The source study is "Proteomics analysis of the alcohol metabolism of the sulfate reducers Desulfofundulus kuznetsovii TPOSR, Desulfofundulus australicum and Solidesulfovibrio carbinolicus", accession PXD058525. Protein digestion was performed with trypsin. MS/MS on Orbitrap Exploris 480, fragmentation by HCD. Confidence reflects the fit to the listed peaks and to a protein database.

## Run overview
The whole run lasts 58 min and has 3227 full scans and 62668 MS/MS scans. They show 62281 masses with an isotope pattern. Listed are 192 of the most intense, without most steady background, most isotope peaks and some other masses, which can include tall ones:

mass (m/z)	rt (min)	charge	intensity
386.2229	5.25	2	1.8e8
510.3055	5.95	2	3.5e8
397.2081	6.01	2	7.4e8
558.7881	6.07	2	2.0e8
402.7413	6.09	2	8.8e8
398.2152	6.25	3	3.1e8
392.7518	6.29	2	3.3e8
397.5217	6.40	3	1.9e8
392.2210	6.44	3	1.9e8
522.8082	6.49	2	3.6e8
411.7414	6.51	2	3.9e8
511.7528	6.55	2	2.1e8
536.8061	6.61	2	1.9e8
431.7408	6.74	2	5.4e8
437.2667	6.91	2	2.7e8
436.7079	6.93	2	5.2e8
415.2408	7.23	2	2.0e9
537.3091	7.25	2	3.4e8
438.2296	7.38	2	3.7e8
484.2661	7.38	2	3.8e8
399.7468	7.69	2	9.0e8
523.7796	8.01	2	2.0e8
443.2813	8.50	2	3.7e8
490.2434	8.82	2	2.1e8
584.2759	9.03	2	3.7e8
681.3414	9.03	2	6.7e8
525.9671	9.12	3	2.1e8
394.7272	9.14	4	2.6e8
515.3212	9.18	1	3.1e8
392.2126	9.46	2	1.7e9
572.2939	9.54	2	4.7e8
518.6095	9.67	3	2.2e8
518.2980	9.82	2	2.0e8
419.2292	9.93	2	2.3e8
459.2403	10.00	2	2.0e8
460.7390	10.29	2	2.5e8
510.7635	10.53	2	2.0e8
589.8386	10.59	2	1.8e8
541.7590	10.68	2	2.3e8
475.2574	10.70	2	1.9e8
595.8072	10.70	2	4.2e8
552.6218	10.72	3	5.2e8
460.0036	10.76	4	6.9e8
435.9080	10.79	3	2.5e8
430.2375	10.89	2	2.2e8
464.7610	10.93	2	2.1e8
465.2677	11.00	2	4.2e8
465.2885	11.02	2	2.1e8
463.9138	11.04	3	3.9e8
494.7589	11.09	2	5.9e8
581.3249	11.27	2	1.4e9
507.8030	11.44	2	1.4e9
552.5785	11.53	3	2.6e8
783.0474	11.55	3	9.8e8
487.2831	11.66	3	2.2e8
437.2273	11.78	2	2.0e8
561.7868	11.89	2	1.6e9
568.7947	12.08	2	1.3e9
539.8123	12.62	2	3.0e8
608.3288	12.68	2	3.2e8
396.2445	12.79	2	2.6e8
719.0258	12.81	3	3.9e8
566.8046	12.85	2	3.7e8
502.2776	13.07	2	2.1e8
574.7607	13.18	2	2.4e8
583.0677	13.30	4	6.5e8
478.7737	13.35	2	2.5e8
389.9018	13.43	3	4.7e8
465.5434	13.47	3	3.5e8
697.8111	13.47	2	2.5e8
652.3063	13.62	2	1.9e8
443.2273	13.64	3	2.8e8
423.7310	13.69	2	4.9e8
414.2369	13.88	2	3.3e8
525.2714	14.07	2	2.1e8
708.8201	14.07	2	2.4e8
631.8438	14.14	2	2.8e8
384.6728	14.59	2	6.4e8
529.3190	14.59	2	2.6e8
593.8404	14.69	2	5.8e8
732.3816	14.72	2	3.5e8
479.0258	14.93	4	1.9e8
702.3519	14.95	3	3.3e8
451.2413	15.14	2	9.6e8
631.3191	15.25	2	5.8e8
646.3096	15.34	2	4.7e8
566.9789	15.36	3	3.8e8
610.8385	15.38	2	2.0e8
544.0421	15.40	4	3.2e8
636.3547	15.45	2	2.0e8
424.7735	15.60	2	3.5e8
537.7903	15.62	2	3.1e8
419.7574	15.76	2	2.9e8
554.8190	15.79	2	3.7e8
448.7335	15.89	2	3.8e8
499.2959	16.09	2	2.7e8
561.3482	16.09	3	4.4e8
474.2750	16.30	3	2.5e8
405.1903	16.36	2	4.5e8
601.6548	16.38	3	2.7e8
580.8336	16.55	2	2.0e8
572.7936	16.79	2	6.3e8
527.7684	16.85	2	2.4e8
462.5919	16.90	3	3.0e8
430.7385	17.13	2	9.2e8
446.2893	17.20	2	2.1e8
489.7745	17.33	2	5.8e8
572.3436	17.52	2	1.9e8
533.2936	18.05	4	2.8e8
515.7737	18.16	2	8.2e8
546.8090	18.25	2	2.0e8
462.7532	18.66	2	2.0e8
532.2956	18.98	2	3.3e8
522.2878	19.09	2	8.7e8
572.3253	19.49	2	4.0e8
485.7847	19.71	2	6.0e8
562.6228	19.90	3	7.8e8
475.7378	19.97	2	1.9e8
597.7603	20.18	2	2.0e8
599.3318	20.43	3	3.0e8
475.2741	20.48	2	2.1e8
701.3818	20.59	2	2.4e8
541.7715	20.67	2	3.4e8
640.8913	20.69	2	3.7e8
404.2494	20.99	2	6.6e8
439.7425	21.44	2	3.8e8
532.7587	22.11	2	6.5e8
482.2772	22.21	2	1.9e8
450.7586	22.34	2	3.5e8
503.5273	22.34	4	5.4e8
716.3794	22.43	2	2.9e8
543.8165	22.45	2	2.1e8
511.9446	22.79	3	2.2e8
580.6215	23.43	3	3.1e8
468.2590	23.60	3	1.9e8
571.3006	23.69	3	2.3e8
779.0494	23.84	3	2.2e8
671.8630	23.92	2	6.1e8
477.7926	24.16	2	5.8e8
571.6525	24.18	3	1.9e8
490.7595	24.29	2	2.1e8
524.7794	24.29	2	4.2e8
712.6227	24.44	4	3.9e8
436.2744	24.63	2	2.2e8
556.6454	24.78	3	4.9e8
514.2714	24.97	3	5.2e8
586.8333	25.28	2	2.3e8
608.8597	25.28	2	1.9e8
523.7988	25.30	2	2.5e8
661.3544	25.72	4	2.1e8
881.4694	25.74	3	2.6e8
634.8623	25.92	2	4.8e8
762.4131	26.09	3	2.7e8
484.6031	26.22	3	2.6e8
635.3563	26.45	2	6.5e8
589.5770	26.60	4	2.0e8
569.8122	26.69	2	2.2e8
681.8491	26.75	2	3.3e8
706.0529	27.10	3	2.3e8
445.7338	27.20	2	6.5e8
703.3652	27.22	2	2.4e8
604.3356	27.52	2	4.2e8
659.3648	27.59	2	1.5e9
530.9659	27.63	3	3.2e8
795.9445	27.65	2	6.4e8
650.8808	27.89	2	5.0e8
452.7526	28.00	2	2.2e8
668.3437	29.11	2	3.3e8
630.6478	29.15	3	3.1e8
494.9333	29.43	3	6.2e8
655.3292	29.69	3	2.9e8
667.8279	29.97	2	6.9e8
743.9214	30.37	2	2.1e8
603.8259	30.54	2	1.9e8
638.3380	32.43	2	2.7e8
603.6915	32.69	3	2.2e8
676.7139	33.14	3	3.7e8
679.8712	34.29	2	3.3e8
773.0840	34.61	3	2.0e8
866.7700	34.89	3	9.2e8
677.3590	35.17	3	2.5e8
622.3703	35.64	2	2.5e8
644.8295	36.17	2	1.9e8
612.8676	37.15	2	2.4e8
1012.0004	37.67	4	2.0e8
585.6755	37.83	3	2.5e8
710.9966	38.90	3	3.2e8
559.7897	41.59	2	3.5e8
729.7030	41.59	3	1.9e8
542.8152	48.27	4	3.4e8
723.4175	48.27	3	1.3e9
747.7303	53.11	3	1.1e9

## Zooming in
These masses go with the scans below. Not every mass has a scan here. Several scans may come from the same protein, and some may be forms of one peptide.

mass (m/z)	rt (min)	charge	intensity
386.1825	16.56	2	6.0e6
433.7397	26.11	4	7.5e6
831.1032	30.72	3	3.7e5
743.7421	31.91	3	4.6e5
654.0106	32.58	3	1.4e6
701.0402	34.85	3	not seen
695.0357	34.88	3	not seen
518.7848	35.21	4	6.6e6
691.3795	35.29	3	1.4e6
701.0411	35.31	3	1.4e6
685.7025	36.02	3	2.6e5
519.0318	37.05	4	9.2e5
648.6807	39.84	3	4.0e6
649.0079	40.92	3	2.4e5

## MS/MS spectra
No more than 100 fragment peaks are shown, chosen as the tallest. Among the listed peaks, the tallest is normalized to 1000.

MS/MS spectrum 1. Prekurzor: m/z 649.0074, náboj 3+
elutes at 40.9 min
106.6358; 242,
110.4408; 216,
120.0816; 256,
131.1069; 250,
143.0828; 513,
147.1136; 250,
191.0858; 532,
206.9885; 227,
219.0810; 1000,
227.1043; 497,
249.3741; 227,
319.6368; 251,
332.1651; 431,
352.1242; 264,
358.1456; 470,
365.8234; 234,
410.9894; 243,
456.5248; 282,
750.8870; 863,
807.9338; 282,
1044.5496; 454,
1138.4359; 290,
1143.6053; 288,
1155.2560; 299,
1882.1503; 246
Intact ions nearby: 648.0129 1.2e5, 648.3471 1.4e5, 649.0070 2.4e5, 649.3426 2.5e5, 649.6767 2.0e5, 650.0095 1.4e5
Assignments: 147.1136 y1+ | 1044.5496 y10+ | 750.8870 y14++ | 219.0810 b2+ | 332.1651 b3+ | 191.0858 a2+ | 227.1043 internal-PE | 358.1456 internal-PEM | 120.0816 immonium F
First choice: SMILPEMVGLTFAVHN(deam)GK
Conf.: moderate
From: Small ribosomal subunit protein uS19 (rpsS, A0A4P6I3I0, Solidesulfovibrio carbinolicus), if the peptide is right

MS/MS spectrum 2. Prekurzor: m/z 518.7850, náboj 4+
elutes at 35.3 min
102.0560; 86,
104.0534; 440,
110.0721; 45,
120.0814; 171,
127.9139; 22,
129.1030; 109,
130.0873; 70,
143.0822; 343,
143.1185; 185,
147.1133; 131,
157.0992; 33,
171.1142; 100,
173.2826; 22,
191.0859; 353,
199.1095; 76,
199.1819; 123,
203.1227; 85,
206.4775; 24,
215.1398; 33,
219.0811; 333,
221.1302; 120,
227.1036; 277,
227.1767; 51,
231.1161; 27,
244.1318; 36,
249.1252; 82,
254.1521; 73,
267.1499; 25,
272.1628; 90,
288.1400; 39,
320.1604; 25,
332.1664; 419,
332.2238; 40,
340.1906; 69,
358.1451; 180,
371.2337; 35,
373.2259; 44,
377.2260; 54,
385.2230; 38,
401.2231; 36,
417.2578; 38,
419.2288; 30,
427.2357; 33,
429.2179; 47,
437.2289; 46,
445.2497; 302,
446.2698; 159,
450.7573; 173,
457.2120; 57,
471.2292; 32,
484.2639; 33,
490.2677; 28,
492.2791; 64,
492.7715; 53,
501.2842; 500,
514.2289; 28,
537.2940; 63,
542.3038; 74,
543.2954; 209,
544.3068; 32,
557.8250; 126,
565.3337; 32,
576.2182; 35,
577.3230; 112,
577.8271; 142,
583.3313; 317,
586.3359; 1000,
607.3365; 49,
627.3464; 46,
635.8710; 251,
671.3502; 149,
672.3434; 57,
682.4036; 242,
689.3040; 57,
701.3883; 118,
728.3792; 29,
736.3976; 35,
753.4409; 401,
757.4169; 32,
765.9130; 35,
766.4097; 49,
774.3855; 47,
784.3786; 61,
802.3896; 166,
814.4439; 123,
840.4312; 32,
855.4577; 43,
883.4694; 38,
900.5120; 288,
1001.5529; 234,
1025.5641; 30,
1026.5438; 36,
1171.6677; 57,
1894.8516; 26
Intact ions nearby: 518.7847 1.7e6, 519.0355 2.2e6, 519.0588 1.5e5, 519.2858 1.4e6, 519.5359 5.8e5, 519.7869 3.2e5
Assignments: 147.1133 y1+ | 446.2698 y4+ | 583.3313 y5+ | 682.4036 y6+ | 753.4409 y7+ | 377.2260 y7++ | 900.5120 y8+ | 450.7573 y8++ | 1001.5529 y9+ | 501.2842 y9++ | 557.8250 y10++ | 1171.6677 y11+ | 586.3359 y11++ | 635.8710 y12++ | 701.3883 y13++ | 765.9130 y14++ | 814.4439 y15++ | 543.2954 y15+++ | 219.0811 b2+ | 332.1664 b3+ | 445.2497 b4+ | 542.3038 b5+ | 671.3502 b6+ | 802.3896 b7+ | 129.1030 y1-H2O+ | 130.0873 y1-NH3+ | 492.2791 y9-H2O++ | 492.7715 y9-NH3++ | 577.3230 y11-H2O++ | 577.8271 y11-NH3++ | 427.2357 b4-H2O+ | 784.3786 b7-H2O+ | 191.0859 a2+ | 417.2578 a4+ | 143.1185 internal-GL-CO | 157.0992 internal-VG | 171.1142 internal-GL | 199.1095 internal-PE-CO | 199.1819 internal-IL-CO | 203.1227 internal-MV-CO | 215.1398 internal-LT | 221.1302 internal-TF-CO | 227.1036 internal-PE | 227.1767 internal-IL | 231.1161 internal-MV | 249.1252 internal-TF | 254.1521 internal-GLT-H2O | 272.1628 internal-GLT | 288.1400 internal-MVG | 320.1604 internal-TFA | 340.1906 internal-LPE | 358.1451 internal-PEM | 371.2337 internal-VGLT | 401.2231 internal-MVGL | 419.2288 internal-GLTF | 437.2289 internal-HNGK | 457.2120 internal-PEMV | 471.2292 internal-LPEM | 102.0560 immonium E | 104.0534 immonium M | 110.0721 immonium H | 120.0814 immonium F | 766.4097 y14++ 13C
First choice: SMILPEMVGLTFAVHNGKK
Conf.: very strong
From: Small ribosomal subunit protein uS19 (rpsS, A0A4P6I3I0, Solidesulfovibrio carbinolicus)

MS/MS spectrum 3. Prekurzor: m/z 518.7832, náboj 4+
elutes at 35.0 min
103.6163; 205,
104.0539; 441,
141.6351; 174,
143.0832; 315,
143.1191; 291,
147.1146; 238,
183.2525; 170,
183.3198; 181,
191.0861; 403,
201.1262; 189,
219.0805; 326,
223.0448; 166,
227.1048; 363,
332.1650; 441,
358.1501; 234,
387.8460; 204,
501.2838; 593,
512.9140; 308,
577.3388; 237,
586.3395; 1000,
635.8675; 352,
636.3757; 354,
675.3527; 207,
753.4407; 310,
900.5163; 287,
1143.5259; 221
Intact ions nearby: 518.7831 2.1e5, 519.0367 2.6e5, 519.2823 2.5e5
Same precursor as scan 2 and at about the same time. Recurring here: scan 2's b2+, b3+, y1+, y7+, y8+, y9++, y11++ and y12++.
Assignments: 147.1146 y1+ | 753.4407 y7+ | 900.5163 y8+ | 501.2838 y9++ | 586.3395 y11++ | 635.8675 y12++ | 219.0805 b2+ | 332.1650 b3+ | 577.3388 y11-H2O++ | 191.0861 a2+ | 227.1048 internal-PE | 104.0539 immonium M
First choice: SMILPEMVGLTFAVHNGKK
Conf.: strong
From: Small ribosomal subunit protein uS19 (rpsS, A0A4P6I3I0, Solidesulfovibrio carbinolicus)

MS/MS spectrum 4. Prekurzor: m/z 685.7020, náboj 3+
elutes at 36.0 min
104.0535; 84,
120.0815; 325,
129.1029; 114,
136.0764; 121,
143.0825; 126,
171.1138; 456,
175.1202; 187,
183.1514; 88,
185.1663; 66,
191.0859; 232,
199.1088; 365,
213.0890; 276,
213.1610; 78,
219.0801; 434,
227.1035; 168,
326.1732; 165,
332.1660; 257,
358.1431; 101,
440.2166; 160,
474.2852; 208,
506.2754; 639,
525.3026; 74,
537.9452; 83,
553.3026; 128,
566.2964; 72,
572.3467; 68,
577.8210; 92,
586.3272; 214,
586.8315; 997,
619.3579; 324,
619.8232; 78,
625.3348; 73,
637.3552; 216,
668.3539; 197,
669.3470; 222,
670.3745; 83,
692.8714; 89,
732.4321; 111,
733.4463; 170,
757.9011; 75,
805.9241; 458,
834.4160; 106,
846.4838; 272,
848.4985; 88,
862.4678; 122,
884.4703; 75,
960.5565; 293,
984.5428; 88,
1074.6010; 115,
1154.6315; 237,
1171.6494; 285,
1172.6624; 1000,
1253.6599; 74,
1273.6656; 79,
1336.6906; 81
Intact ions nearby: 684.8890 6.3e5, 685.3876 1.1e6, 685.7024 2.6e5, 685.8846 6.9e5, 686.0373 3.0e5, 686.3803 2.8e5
Assignments: no ion series assigned
First choice: none found

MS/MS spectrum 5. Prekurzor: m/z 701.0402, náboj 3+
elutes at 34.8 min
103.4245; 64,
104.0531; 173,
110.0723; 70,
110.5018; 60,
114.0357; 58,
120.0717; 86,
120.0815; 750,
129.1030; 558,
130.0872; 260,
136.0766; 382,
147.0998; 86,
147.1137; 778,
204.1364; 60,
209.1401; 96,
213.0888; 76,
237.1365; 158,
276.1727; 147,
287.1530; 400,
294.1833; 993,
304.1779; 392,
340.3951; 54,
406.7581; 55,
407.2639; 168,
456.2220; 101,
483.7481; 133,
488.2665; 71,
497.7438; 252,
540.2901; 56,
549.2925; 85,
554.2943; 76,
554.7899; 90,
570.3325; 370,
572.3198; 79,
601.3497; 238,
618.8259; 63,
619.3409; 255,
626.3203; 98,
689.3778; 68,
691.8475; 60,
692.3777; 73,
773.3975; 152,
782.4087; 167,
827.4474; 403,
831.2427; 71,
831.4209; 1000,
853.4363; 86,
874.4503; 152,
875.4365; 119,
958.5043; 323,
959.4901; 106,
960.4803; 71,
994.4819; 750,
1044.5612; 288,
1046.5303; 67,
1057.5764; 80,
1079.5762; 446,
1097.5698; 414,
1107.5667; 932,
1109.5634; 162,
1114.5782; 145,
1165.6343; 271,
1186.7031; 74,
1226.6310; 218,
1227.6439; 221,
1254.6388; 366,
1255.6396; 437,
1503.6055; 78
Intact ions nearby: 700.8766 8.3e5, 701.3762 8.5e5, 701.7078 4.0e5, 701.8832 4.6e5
Assignments: 147.1137 y1+ | 204.1364 y2+ | 456.2220 y4+ | 626.3203 y6+ | 773.3975 y7+ | 874.4503 y8+ | 1044.5612 y10+ | 572.3198 y11++ | 488.2665 b4+ | 601.3497 b5+ | 827.4474 b7+ | 1114.5782 b10+ | 1227.6439 b11+ | 129.1030 y1-H2O+ | 130.0872 y1-NH3+ | 1097.5698 b10-NH3+ | 104.0531 immonium M | 110.0723 immonium H | 120.0815 immonium F
First choice: RSMILPEMVGLTFAVHN(deam)GK
Conf.: strong
From: Small ribosomal subunit protein uS19 (rpsS, A0A4P6I3I0, Solidesulfovibrio carbinolicus)

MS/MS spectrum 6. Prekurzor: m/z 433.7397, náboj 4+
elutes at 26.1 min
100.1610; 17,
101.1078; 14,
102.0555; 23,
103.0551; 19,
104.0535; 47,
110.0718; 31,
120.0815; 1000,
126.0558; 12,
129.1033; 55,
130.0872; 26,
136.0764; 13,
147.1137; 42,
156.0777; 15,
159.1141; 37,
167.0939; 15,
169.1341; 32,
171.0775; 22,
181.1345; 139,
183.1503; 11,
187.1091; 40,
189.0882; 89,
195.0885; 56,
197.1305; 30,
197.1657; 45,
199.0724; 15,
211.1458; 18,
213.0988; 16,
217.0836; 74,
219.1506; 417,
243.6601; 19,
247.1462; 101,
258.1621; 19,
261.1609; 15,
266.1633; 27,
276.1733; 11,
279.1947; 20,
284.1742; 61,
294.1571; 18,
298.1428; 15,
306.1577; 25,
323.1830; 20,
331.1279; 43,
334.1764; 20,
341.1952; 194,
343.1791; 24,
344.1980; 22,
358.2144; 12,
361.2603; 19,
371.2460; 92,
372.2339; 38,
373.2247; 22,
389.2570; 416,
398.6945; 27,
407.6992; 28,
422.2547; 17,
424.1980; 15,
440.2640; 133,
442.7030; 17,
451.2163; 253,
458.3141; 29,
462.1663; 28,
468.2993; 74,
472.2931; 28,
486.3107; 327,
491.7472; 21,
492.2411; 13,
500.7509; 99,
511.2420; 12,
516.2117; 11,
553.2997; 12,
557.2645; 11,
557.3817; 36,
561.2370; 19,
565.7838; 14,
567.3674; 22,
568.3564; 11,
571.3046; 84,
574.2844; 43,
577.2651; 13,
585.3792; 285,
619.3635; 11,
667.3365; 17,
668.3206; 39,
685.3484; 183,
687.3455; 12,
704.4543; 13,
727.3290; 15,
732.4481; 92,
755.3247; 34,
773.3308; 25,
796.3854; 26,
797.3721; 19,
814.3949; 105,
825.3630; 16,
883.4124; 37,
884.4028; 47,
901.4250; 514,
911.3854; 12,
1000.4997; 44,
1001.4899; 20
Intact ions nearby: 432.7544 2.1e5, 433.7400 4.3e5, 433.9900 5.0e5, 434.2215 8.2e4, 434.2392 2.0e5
Assignments: 147.1137 y1+ | 284.1742 y2+ | 341.1952 y3+ | 440.2640 y4+ | 571.3046 y5+ | 685.3484 y6+ | 343.1791 y6++ | 814.3949 y7+ | 407.6992 y7++ | 901.4250 y8+ | 451.2163 y8++ | 1000.4997 y9+ | 500.7509 y9++ | 574.2844 y10++ | 276.1733 b2+ | 389.2570 b3+ | 486.3107 b4+ | 243.6601 b4++ | 585.3792 b5+ | 732.4481 b6+ | 129.1033 y1-H2O+ | 130.0872 y1-NH3+ | 266.1633 y2-H2O+ | 323.1830 y3-H2O+ | 422.2547 y4-H2O+ | 668.3206 y6-NH3+ | 796.3854 y7-H2O+ | 797.3721 y7-NH3+ | 398.6945 y7-H2O++ | 883.4124 y8-H2O+ | 884.4028 y8-NH3+ | 442.7030 y8-NH3++ | 491.7472 y9-H2O++ | 492.2411 y9-NH3++ | 258.1621 b2-H2O+ | 371.2460 b3-H2O+ | 372.2339 b3-NH3+ | 468.2993 b4-H2O+ | 567.3674 b5-H2O+ | 568.3564 b5-NH3+ | 358.2144 b6-NH3++ | 101.1078 a1+ | 361.2603 a3+ | 458.3141 a4+ | 557.3817 a5+ | 704.4543 a6+ | 159.1141 internal-VS-CO | 167.0939 internal-GH-CO | 169.1341 internal-PV-CO | 183.1503 internal-IP-CO | 187.1091 internal-VS | 189.0882 internal-SE-CO | 195.0885 internal-GH | 197.1305 internal-PV | 199.0724 internal-SE-H2O | 211.1458 internal-IP | 217.0836 internal-SE | 219.1506 internal-VF-CO | 247.1462 internal-VF | 261.1609 internal-FI | 294.1571 internal-VGH | 331.1279 internal-SEN | 334.1764 internal-FVS | 344.1980 internal-PVF | 462.1663 internal-SENM | 102.0555 immonium E | 104.0535 immonium M | 110.0718 immonium H | 120.0815 immonium F
First choice: KFIPVFVSENMVGHK
Conf.: very strong
From: Small ribosomal subunit protein uS19 (rpsS, A0A4P6I3I0, Solidesulfovibrio carbinolicus)

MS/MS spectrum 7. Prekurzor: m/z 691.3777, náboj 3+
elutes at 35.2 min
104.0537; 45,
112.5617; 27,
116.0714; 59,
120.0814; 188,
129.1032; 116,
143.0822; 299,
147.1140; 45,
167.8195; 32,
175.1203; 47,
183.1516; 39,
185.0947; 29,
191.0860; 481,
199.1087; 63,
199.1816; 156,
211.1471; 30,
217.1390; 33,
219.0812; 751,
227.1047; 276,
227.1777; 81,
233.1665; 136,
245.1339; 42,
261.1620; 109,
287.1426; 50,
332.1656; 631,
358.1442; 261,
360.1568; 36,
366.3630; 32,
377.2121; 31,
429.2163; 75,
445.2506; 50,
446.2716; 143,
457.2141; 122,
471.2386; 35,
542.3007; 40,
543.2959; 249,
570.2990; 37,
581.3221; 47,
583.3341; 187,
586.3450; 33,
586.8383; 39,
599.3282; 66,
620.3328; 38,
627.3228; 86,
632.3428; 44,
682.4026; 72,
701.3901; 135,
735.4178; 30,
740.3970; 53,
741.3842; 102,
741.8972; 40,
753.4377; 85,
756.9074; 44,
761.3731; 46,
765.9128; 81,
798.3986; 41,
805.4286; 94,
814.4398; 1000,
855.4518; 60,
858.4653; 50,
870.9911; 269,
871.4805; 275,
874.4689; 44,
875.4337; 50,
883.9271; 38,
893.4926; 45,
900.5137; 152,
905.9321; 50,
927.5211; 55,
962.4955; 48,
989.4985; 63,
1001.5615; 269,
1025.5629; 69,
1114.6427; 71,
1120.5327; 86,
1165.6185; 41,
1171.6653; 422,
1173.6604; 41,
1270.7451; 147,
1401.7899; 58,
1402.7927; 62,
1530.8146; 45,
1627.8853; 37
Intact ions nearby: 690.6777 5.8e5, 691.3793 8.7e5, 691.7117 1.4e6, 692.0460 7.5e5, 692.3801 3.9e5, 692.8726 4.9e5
Same neutral mass as scan 2, at another charge and at about the same time. Recurring here: scan 2's y7+, y8+, y9+, y11+, y11++, y13++, y14++ and y15++.
Assignments: 147.1140 y1+ | 446.2716 y4+ | 583.3341 y5+ | 682.4026 y6+ | 753.4377 y7+ | 900.5137 y8+ | 1001.5615 y9+ | 1114.6427 y10+ | 1171.6653 y11+ | 586.3450 y11++ | 1270.7451 y12+ | 1401.7899 y13+ | 701.3901 y13++ | 1530.8146 y14+ | 765.9128 y14++ | 1627.8853 y15+ | 814.4398 y15++ | 870.9911 y16++ | 927.5211 y17++ | 219.0812 b2+ | 332.1656 b3+ | 445.2506 b4+ | 542.3007 b5+ | 129.1032 y1-H2O+ | 756.9074 y14-H2O++ | 805.4286 y15-H2O++ | 191.0860 a2+ | 183.1516 internal-LP-CO | 199.1087 internal-PE-CO | 199.1816 internal-IL-CO | 211.1471 internal-LP | 217.1390 internal-MI-CO | 227.1047 internal-PE | 227.1777 internal-IL | 245.1339 internal-MI | 358.1442 internal-PEM | 457.2141 internal-PEMV | 627.3228 internal-PEMVGL | 104.0537 immonium M | 120.0814 immonium F | 1402.7927 y13+ 13C
First choice: SMILPEMVGLTFAVHNGKK
Conf.: very strong
From: Small ribosomal subunit protein uS19 (rpsS, A0A4P6I3I0, Solidesulfovibrio carbinolicus)
Looks chimeric with: FLMDLETDIAGR, charge 2, m/z 690.85; its peaks: 175.1203 y1+ | 261.1620 b2+ | 632.3428 y6+ | 874.4689 y8+ | 989.4985 y9+ | 1120.5327 y10+

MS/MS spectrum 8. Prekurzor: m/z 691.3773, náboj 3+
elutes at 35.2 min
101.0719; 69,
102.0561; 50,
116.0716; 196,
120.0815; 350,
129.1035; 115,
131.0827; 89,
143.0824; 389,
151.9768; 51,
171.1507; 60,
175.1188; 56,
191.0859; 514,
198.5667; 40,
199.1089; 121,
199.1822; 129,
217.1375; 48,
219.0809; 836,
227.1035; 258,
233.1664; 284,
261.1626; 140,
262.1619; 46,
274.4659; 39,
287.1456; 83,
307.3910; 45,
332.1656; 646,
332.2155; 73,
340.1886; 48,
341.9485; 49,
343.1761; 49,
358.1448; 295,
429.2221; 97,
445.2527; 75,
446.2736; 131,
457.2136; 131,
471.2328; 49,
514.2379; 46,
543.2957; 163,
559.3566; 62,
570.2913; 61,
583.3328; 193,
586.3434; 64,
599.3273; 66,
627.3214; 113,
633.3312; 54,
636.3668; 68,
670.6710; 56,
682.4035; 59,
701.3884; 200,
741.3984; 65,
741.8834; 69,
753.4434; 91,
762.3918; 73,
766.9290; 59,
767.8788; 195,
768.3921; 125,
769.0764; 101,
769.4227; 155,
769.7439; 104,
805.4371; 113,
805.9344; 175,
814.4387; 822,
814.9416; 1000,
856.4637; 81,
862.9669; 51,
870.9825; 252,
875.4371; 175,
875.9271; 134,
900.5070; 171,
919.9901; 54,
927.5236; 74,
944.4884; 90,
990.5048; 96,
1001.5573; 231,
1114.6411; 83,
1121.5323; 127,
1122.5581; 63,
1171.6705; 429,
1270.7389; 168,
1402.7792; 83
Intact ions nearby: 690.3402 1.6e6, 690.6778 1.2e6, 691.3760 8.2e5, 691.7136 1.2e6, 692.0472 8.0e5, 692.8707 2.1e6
Same neutral mass as scan 2, at another charge and at about the same time. Recurring here: scan 2's y6+, y7+, y8+, y9+, y11+, y11++, y13++ and y15++.
Assignments: 446.2736 y4+ | 583.3328 y5+ | 682.4035 y6+ | 753.4434 y7+ | 900.5070 y8+ | 1001.5573 y9+ | 1114.6411 y10+ | 1171.6705 y11+ | 586.3434 y11++ | 1270.7389 y12+ | 701.3884 y13++ | 814.4387 y15++ | 870.9825 y16++ | 927.5236 y17++ | 219.0809 b2+ | 332.1656 b3+ | 445.2527 b4+ | 129.1035 y1-H2O+ | 805.4371 y15-H2O++ | 805.9344 y15-NH3++ | 191.0859 a2+ | 199.1089 internal-PE-CO | 227.1035 internal-PE | 340.1886 internal-LPE | 358.1448 internal-PEM | 457.2136 internal-PEMV | 471.2328 internal-LPEM | 514.2379 internal-PEMVG | 627.3214 internal-PEMVGL | 102.0561 immonium E | 120.0815 immonium F | 814.9416 y15++ 13C
First choice: SMILPEMVGLTFAVHNGKK
Conf.: very strong
From: Small ribosomal subunit protein uS19 (rpsS, A0A4P6I3I0, Solidesulfovibrio carbinolicus)

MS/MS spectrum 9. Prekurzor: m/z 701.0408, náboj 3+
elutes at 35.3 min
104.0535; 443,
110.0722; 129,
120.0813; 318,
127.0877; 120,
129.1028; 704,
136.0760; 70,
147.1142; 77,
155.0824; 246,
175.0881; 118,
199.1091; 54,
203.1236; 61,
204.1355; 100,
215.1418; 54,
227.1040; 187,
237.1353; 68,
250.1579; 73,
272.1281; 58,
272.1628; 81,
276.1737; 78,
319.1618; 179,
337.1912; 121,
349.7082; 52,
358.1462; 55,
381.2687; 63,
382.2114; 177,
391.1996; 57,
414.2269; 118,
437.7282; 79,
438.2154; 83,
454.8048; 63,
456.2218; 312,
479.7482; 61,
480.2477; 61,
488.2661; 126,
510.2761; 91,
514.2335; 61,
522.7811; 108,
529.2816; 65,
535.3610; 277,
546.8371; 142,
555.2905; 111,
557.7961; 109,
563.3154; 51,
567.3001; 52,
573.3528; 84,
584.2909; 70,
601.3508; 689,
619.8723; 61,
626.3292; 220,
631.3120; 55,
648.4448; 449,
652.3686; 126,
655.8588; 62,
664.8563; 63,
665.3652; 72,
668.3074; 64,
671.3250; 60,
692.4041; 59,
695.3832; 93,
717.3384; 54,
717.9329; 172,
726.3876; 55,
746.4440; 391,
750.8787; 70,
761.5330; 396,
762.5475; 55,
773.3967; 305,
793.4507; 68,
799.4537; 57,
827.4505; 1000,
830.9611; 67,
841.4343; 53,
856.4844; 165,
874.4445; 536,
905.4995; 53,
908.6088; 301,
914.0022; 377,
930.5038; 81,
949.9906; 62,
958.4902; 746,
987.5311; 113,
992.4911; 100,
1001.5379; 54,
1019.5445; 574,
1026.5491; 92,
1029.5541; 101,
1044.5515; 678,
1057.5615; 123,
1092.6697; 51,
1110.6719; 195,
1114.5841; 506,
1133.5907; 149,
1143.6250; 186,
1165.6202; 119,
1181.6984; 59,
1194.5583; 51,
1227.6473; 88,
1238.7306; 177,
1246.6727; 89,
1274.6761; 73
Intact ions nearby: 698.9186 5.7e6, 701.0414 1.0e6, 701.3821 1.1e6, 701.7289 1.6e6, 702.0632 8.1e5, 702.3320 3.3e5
Same precursor as scan 5 and at about the same time. The peaks in common include scan 5's b11+, y1+, y2+, y4+, y6+, y7+, y8+ and y10+.
Assignments: 147.1142 y1+ | 204.1355 y2+ | 319.1618 y3+ | 456.2218 y4+ | 555.2905 y5+ | 626.3292 y6+ | 773.3967 y7+ | 874.4445 y8+ | 437.7282 y8++ | 987.5311 y9+ | 1044.5515 y10+ | 522.7811 y10++ | 1143.6250 y11+ | 1274.6761 y12+ | 750.8787 y14++ | 488.2661 b4+ | 601.3508 b5+ | 349.7082 b6++ | 827.4505 b7+ | 414.2269 b7++ | 958.4902 b8+ | 479.7482 b8++ | 1057.5615 b9+ | 529.2816 b9++ | 1114.5841 b10+ | 557.7961 b10++ | 1227.6473 b11+ | 664.8563 b12++ | 129.1028 y1-H2O+ | 1026.5491 y10-H2O+ | 563.3154 y11-H2O++ | 655.8588 b12-H2O++ | 573.3528 a5+ | 799.4537 a7+ | 199.1091 internal-PE-CO | 215.1418 internal-LT | 227.1040 internal-PE | 237.1353 internal-VH | 272.1628 internal-GLT | 358.1462 internal-PEM | 514.2335 internal-PEMVG | 104.0535 immonium M | 110.0722 immonium H | 120.0813 immonium F | 480.2477 b8++ 13C
First choice: RSMILPEMVGLTFAVHN(deam)GK
Conf.: very strong
From: Small ribosomal subunit protein uS19 (rpsS, A0A4P6I3I0, Solidesulfovibrio carbinolicus)

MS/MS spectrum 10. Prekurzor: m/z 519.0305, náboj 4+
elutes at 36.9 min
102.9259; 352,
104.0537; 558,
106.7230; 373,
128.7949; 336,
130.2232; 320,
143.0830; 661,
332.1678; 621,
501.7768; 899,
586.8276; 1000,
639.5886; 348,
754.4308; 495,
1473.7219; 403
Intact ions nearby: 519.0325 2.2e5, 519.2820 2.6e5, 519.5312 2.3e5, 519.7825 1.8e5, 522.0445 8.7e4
Relative to scan 7, the neutral mass is about 0.98 Da heavier. The peaks in common include scan 7's b3+. Shifted by that mass, divided by the ion's charge: scan 7's y7+ to 754.4308, y11++ to 586.8276.
Assignments: 754.4308 y7+ | 501.7768 y9++ | 586.8276 y11++ | 332.1678 b3+ | 104.0537 immonium M
First choice: SMILPEMVGLTFAVHN(deam)GKK
Conf.: weak
From: Small ribosomal subunit protein uS19 (rpsS, A0A4P6I3I0, Solidesulfovibrio carbinolicus), if the peptide is right

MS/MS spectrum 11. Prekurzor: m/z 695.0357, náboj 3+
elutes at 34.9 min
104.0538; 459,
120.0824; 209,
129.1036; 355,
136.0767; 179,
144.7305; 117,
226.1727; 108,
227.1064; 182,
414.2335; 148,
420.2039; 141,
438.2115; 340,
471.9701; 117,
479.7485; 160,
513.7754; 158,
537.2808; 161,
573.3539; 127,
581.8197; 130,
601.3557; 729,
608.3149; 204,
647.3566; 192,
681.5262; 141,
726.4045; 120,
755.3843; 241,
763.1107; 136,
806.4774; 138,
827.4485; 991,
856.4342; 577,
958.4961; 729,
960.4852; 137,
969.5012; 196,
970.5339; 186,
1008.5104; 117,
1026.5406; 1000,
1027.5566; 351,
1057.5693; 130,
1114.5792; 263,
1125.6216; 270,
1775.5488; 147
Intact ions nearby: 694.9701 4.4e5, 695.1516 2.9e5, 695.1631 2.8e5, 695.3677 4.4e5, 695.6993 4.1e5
Compared with scan 5, this peptide measures about 18.01 Da lighter. Shared peaks include scan 5's b5+, b7+ and b10+. Moved by the same mass: that scan's y4+ to 438.2115, y6+ to 608.3149, y7+ to 755.3843, y8+ to 856.4342, y10+ to 1026.5406.
Assignments: 438.2115 y4+ | 537.2808 y5+ | 608.3149 y6+ | 755.3843 y7+ | 856.4342 y8+ | 1026.5406 y10+ | 513.7754 y10++ | 1125.6216 y11+ | 601.3557 b5+ | 827.4485 b7+ | 414.2335 b7++ | 958.4961 b8+ | 479.7485 b8++ | 1057.5693 b9+ | 1114.5792 b10+ | 129.1036 y1-H2O+ | 420.2039 y8-NH3++ | 960.4852 b18-NH3++ | 573.3539 a5+ | 104.0538 immonium M | 120.0824 immonium F
First choice: RSMILPEMVGLTFAVHN(-nh3)GK
Conf.: moderate
From: Small ribosomal subunit protein uS19 (rpsS, A0A4P6I3I0, Solidesulfovibrio carbinolicus), if the peptide is right

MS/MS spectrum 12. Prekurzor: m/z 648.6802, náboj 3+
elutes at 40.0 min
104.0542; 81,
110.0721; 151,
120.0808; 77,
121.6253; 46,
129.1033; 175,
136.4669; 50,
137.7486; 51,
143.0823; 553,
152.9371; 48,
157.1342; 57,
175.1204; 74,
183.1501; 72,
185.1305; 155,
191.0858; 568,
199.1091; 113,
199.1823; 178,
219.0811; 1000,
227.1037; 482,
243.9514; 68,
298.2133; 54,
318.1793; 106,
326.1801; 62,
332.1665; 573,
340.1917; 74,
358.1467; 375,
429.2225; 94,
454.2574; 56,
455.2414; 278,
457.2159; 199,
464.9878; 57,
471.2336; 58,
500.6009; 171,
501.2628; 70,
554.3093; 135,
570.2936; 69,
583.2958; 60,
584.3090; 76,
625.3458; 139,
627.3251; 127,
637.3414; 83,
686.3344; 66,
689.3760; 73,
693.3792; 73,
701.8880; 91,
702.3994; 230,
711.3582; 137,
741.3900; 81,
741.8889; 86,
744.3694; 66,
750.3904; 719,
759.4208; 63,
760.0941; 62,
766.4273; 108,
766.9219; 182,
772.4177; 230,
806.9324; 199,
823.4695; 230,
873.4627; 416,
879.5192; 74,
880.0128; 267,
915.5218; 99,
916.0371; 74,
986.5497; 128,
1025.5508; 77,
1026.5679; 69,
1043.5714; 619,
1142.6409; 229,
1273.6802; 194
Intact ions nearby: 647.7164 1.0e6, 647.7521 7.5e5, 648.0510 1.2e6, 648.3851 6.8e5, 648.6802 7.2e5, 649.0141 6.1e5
Against scan 3, the neutral mass is about 128.08 Da lighter. The peaks in common include that scan's b2+ and b3+. Shifted by that mass: that scan's y7+ to 625.3458 (y6+ here), y8+ to 772.4177 (y7+ here).
Assignments: 318.1793 y3+ | 455.2414 y4+ | 554.3093 y5+ | 625.3458 y6+ | 772.4177 y7+ | 873.4627 y8+ | 986.5497 y9+ | 1043.5714 y10+ | 1142.6409 y11+ | 1273.6802 y12+ | 637.3414 y12++ | 750.3904 y14++ | 806.9324 y15++ | 219.0811 b2+ | 332.1665 b3+ | 129.1033 y1-H2O+ | 1025.5508 y10-H2O+ | 741.3900 y14-H2O++ | 191.0858 a2+ | 199.1091 internal-PE-CO | 227.1037 internal-PE | 340.1917 internal-LPE | 358.1467 internal-PEM | 457.2159 internal-PEMV | 471.2336 internal-LPEM | 627.3251 internal-PEMVGL | 104.0542 immonium M | 110.0721 immonium H | 120.0808 immonium F | 741.8889 y14-H2O++ 13C
First choice: SMILPEMVGLTFAVHNGK
Conf.: very strong
From: Small ribosomal subunit protein uS19 (rpsS, A0A4P6I3I0, Solidesulfovibrio carbinolicus)

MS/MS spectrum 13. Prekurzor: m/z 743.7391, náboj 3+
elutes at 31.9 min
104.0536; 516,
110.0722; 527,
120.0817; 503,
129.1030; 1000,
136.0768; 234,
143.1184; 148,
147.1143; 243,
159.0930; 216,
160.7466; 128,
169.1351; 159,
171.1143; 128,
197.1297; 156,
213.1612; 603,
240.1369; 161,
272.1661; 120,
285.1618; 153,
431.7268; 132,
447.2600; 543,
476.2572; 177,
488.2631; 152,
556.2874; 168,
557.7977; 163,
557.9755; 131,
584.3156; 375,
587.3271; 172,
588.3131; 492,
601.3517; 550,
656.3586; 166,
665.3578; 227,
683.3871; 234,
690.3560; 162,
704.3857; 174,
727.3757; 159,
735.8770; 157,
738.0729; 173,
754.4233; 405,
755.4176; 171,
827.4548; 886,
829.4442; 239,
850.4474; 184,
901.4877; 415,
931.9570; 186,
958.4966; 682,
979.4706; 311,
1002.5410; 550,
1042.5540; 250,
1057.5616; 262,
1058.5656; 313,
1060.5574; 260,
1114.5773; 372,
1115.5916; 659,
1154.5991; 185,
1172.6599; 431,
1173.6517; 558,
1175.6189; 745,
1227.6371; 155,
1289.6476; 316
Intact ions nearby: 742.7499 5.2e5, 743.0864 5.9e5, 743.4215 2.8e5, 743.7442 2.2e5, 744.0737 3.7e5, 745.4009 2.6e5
Relative to scan 9, this peptide measures about 128.09 Da heavier. Shared peaks include that scan's b5+, b7+, b8+, b9+, b10+, b10++, b11+ and y1+. Moved by the same mass: that scan's y3+ to 447.2600 (y4+ here), y4+ to 584.3156 (y5+ here), y5+ to 683.3871 (y6+ here), y6+ to 754.4233 (y7+ here), y7+ to 901.4877 (y8+ here).
Assignments: 147.1143 y1+ | 447.2600 y4+ | 584.3156 y5+ | 683.3871 y6+ | 754.4233 y7+ | 901.4877 y8+ | 1002.5410 y9+ | 1172.6599 y11+ | 488.2631 b4+ | 601.3517 b5+ | 827.4548 b7+ | 958.4966 b8+ | 1057.5616 b9+ | 1114.5773 b10+ | 557.7977 b10++ | 1227.6371 b11+ | 129.1030 y1-H2O+ | 738.0729 precursor-NH3+++ | 143.1184 internal-GL-CO | 171.1143 internal-GL | 104.0536 immonium M | 110.0722 immonium H | 120.0817 immonium F | 1058.5656 b9+ 13C
First choice: RSMILPEMVGLTFAVHN(deam)GKK
Conf.: strong
From: Small ribosomal subunit protein uS19 (rpsS, A0A4P6I3I0, Solidesulfovibrio carbinolicus)

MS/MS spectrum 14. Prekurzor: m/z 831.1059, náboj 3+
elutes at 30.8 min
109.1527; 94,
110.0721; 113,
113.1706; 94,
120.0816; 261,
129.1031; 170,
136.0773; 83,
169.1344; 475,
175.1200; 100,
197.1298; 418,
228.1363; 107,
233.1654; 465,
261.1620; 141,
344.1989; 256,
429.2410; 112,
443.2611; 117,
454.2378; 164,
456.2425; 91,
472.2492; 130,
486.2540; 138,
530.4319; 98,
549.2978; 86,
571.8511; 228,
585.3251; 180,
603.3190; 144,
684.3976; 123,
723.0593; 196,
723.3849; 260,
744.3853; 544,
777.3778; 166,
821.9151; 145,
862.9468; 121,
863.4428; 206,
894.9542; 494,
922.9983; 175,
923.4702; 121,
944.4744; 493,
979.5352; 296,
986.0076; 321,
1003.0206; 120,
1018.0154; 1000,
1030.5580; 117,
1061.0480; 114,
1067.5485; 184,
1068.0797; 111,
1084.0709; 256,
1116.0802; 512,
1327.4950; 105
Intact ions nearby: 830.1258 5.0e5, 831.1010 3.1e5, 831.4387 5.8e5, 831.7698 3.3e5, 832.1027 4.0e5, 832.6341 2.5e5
Assignments: 175.1200 y1+ | 894.9542 y16++ | 944.4744 y17++ | 1018.0154 y18++ | 1067.5485 y19++ | 1116.0802 y20++ | 744.3853 y20+++ | 261.1620 b2+ | 862.9468 y16-CH4SO++ | 1084.0709 y20-CH4SO++ | 233.1654 a2+ | 344.1989 internal-PVF | 110.0721 immonium H | 120.0816 immonium F | 863.4428 y16-CH4SO++ 13C
First choice: FIPVFVSENM(ox)VGHKLGEFAPTR
Conf.: strong
From: Small ribosomal subunit protein uS19 (rpsS, A0A4P6I3I0, Solidesulfovibrio carbinolicus)

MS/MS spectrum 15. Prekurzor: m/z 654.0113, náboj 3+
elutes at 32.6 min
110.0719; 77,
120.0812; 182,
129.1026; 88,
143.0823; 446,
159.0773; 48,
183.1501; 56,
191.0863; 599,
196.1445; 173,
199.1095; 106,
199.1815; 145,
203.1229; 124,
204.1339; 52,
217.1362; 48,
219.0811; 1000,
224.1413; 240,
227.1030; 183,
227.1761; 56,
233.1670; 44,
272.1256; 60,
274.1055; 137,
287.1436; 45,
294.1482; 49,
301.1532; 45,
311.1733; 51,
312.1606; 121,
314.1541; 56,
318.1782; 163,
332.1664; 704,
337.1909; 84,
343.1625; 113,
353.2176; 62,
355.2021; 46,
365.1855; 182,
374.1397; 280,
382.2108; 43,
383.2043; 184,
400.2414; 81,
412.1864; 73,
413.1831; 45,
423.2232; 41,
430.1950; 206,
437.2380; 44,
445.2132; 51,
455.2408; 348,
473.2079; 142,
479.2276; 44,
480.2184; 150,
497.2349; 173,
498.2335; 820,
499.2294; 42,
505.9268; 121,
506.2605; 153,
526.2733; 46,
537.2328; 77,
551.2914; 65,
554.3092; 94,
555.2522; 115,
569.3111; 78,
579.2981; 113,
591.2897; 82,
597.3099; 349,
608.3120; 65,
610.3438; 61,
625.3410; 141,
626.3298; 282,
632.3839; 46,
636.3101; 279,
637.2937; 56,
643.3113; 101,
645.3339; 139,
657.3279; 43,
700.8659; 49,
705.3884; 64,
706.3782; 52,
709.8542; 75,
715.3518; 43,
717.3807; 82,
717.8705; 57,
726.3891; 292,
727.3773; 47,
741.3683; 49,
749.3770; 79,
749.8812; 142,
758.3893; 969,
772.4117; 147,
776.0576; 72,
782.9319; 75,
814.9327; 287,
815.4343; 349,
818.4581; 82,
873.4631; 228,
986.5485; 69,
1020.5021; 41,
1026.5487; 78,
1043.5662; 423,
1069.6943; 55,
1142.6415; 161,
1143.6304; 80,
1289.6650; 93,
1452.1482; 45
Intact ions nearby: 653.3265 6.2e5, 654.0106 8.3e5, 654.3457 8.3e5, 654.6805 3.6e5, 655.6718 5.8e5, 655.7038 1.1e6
Against scan 12, the neutral mass is about 15.99 Da heavier. The peaks in common include that scan's y4+, y5+, y6+, y7+, y8+, y9+, y10+ and y11+. Shifted by that mass, divided by the ion's charge: scan 12's y12+ to 1289.6650, y12++ to 645.3339, y14++ to 758.3893, y15++ to 814.9327.
Assignments: 204.1339 y2+ | 318.1782 y3+ | 455.2408 y4+ | 554.3092 y5+ | 625.3410 y6+ | 772.4117 y7+ | 873.4631 y8+ | 437.2380 y8++ | 986.5485 y9+ | 1043.5662 y10+ | 1142.6415 y11+ | 1289.6650 y12+ | 645.3339 y12++ | 709.8542 y13++ | 758.3893 y14++ | 814.9327 y15++ | 219.0811 b2+ | 332.1664 b3+ | 129.1026 y1-H2O+ | 301.1532 y3-NH3+ | 608.3120 y6-NH3+ | 1026.5487 y10-NH3+ | 700.8659 y13-H2O++ | 726.3891 y14-CH4SO++ | 749.3770 y14-H2O++ | 749.8812 y14-NH3++ | 782.9319 y15-CH4SO++ | 314.1541 b3-H2O+ | 191.0863 a2+ | 199.1095 internal-PE-CO | 199.1815 internal-IL-CO | 227.1030 internal-PE | 227.1761 internal-IL | 374.1397 internal-PEM(ox) | 473.2079 internal-PEM(ox)V | 643.3113 internal-PEM(ox)VGL | 110.0719 immonium H | 120.0812 immonium F | 815.4343 y15++ 13C
First choice: SMILPEM(ox)VGLTFAVHNGK
Conf.: very strong
From: Small ribosomal subunit protein uS19 (rpsS, A0A4P6I3I0, Solidesulfovibrio carbinolicus)

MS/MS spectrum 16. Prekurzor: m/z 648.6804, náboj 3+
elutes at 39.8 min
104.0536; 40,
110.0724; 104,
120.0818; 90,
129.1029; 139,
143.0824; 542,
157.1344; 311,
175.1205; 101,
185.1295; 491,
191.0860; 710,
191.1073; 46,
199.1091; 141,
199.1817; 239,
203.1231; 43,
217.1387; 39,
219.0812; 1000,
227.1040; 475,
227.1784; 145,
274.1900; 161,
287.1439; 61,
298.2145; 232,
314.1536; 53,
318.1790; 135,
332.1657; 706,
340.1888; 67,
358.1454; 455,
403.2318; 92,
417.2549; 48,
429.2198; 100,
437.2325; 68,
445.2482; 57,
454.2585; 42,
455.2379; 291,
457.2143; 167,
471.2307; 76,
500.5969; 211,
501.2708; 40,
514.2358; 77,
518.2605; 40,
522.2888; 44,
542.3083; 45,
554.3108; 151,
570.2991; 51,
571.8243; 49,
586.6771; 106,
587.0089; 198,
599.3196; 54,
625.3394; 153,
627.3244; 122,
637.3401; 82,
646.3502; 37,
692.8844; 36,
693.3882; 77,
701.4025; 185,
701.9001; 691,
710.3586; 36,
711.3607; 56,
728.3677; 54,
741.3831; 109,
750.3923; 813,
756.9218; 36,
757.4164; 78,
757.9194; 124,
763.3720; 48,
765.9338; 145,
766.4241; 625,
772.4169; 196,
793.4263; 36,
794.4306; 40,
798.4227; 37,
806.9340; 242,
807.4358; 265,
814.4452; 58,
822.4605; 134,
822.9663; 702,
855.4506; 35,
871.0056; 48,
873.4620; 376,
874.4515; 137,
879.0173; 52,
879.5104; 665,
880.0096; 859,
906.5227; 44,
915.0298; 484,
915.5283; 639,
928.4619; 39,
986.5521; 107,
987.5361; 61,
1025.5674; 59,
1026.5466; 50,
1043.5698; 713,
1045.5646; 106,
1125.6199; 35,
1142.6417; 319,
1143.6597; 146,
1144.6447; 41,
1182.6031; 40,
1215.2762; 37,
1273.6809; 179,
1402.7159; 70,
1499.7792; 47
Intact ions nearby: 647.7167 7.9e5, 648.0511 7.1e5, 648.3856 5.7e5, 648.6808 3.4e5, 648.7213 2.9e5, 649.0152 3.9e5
Same precursor as scan 12 and at about the same time. Shared peaks include that scan's y8+, y9+, y10+, y11+, y12+, y12++, y14++ and y15++.
Assignments: 318.1790 y3+ | 455.2379 y4+ | 554.3108 y5+ | 625.3394 y6+ | 772.4169 y7+ | 873.4620 y8+ | 437.2325 y8++ | 986.5521 y9+ | 1043.5698 y10+ | 522.2888 y10++ | 1142.6417 y11+ | 571.8243 y11++ | 1273.6809 y12+ | 637.3401 y12++ | 1402.7159 y13+ | 1499.7792 y14+ | 750.3923 y14++ | 806.9340 y15++ | 219.0812 b2+ | 332.1657 b3+ | 445.2482 b4+ | 542.3083 b5+ | 129.1029 y1-H2O+ | 855.4506 y8-H2O+ | 1025.5674 y10-H2O+ | 1026.5466 y10-NH3+ | 1125.6199 y11-NH3+ | 741.3831 y14-H2O++ | 798.4227 y15-NH3++ | 314.1536 b3-H2O+ | 191.0860 a2+ | 417.2549 a4+ | 340.1888 internal-LPE | 358.1454 internal-PEM | 457.2143 internal-PEMV | 471.2307 internal-LPEM | 514.2358 internal-PEMVG | 627.3244 internal-PEMVGL | 104.0536 immonium M | 110.0724 immonium H | 120.0818 immonium F | 807.4358 y15++ 13C
First choice: SMILPEMVGLTFAVHNGK
Conf.: very strong
From: Small ribosomal subunit protein uS19 (rpsS, A0A4P6I3I0, Solidesulfovibrio carbinolicus)
Looks chimeric with: LALIEPLRELFKDEVR, charge 3, m/z 647.72; its peaks: 175.1205 y1+ | 185.1295 b2+ | 274.1900 y2+ | 298.2145 b3+ | 403.2318 y3+ | 518.2605 y4+ | 793.4263 y6+

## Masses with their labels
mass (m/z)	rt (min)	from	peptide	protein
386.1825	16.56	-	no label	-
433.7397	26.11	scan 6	KFIPVFVSENMVGHK	rpsS
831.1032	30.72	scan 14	FIPVFVSENM(ox)VGHKLGEFAPTR	rpsS
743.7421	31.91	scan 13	RSMILPEMVGLTFAVHN(deam)GKK	rpsS
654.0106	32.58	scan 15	SMILPEM(ox)VGLTFAVHNGK	rpsS
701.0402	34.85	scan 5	RSMILPEMVGLTFAVHN(deam)GK	rpsS
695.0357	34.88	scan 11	RSMILPEMVGLTFAVHN(-nh3)GK (uncertain)	rpsS, if the peptide is right
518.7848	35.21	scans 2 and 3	SMILPEMVGLTFAVHNGKK	rpsS
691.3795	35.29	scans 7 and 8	SMILPEMVGLTFAVHNGKK	rpsS
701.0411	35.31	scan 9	RSMILPEMVGLTFAVHN(deam)GK	rpsS
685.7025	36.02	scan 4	no label	-
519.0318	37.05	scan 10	SMILPEMVGLTFAVHN(deam)GKK (uncertain)	rpsS, if the peptide is right
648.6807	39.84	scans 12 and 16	SMILPEMVGLTFAVHNGK	rpsS
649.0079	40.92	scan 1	SMILPEMVGLTFAVHN(deam)GK (uncertain)	rpsS, if the peptide is right

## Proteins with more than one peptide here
- Scans 2, 3, 5, 6, 7, 8, 9, 12, 13, 14, 15 and 16: 6 peptides of Small ribosomal subunit protein uS19 (rpsS, A0A4P6I3I0, Solidesulfovibrio carbinolicus). These scans cover residues 37-78 of its 93 residues. Scans 1, 10 and 11 may belong here too.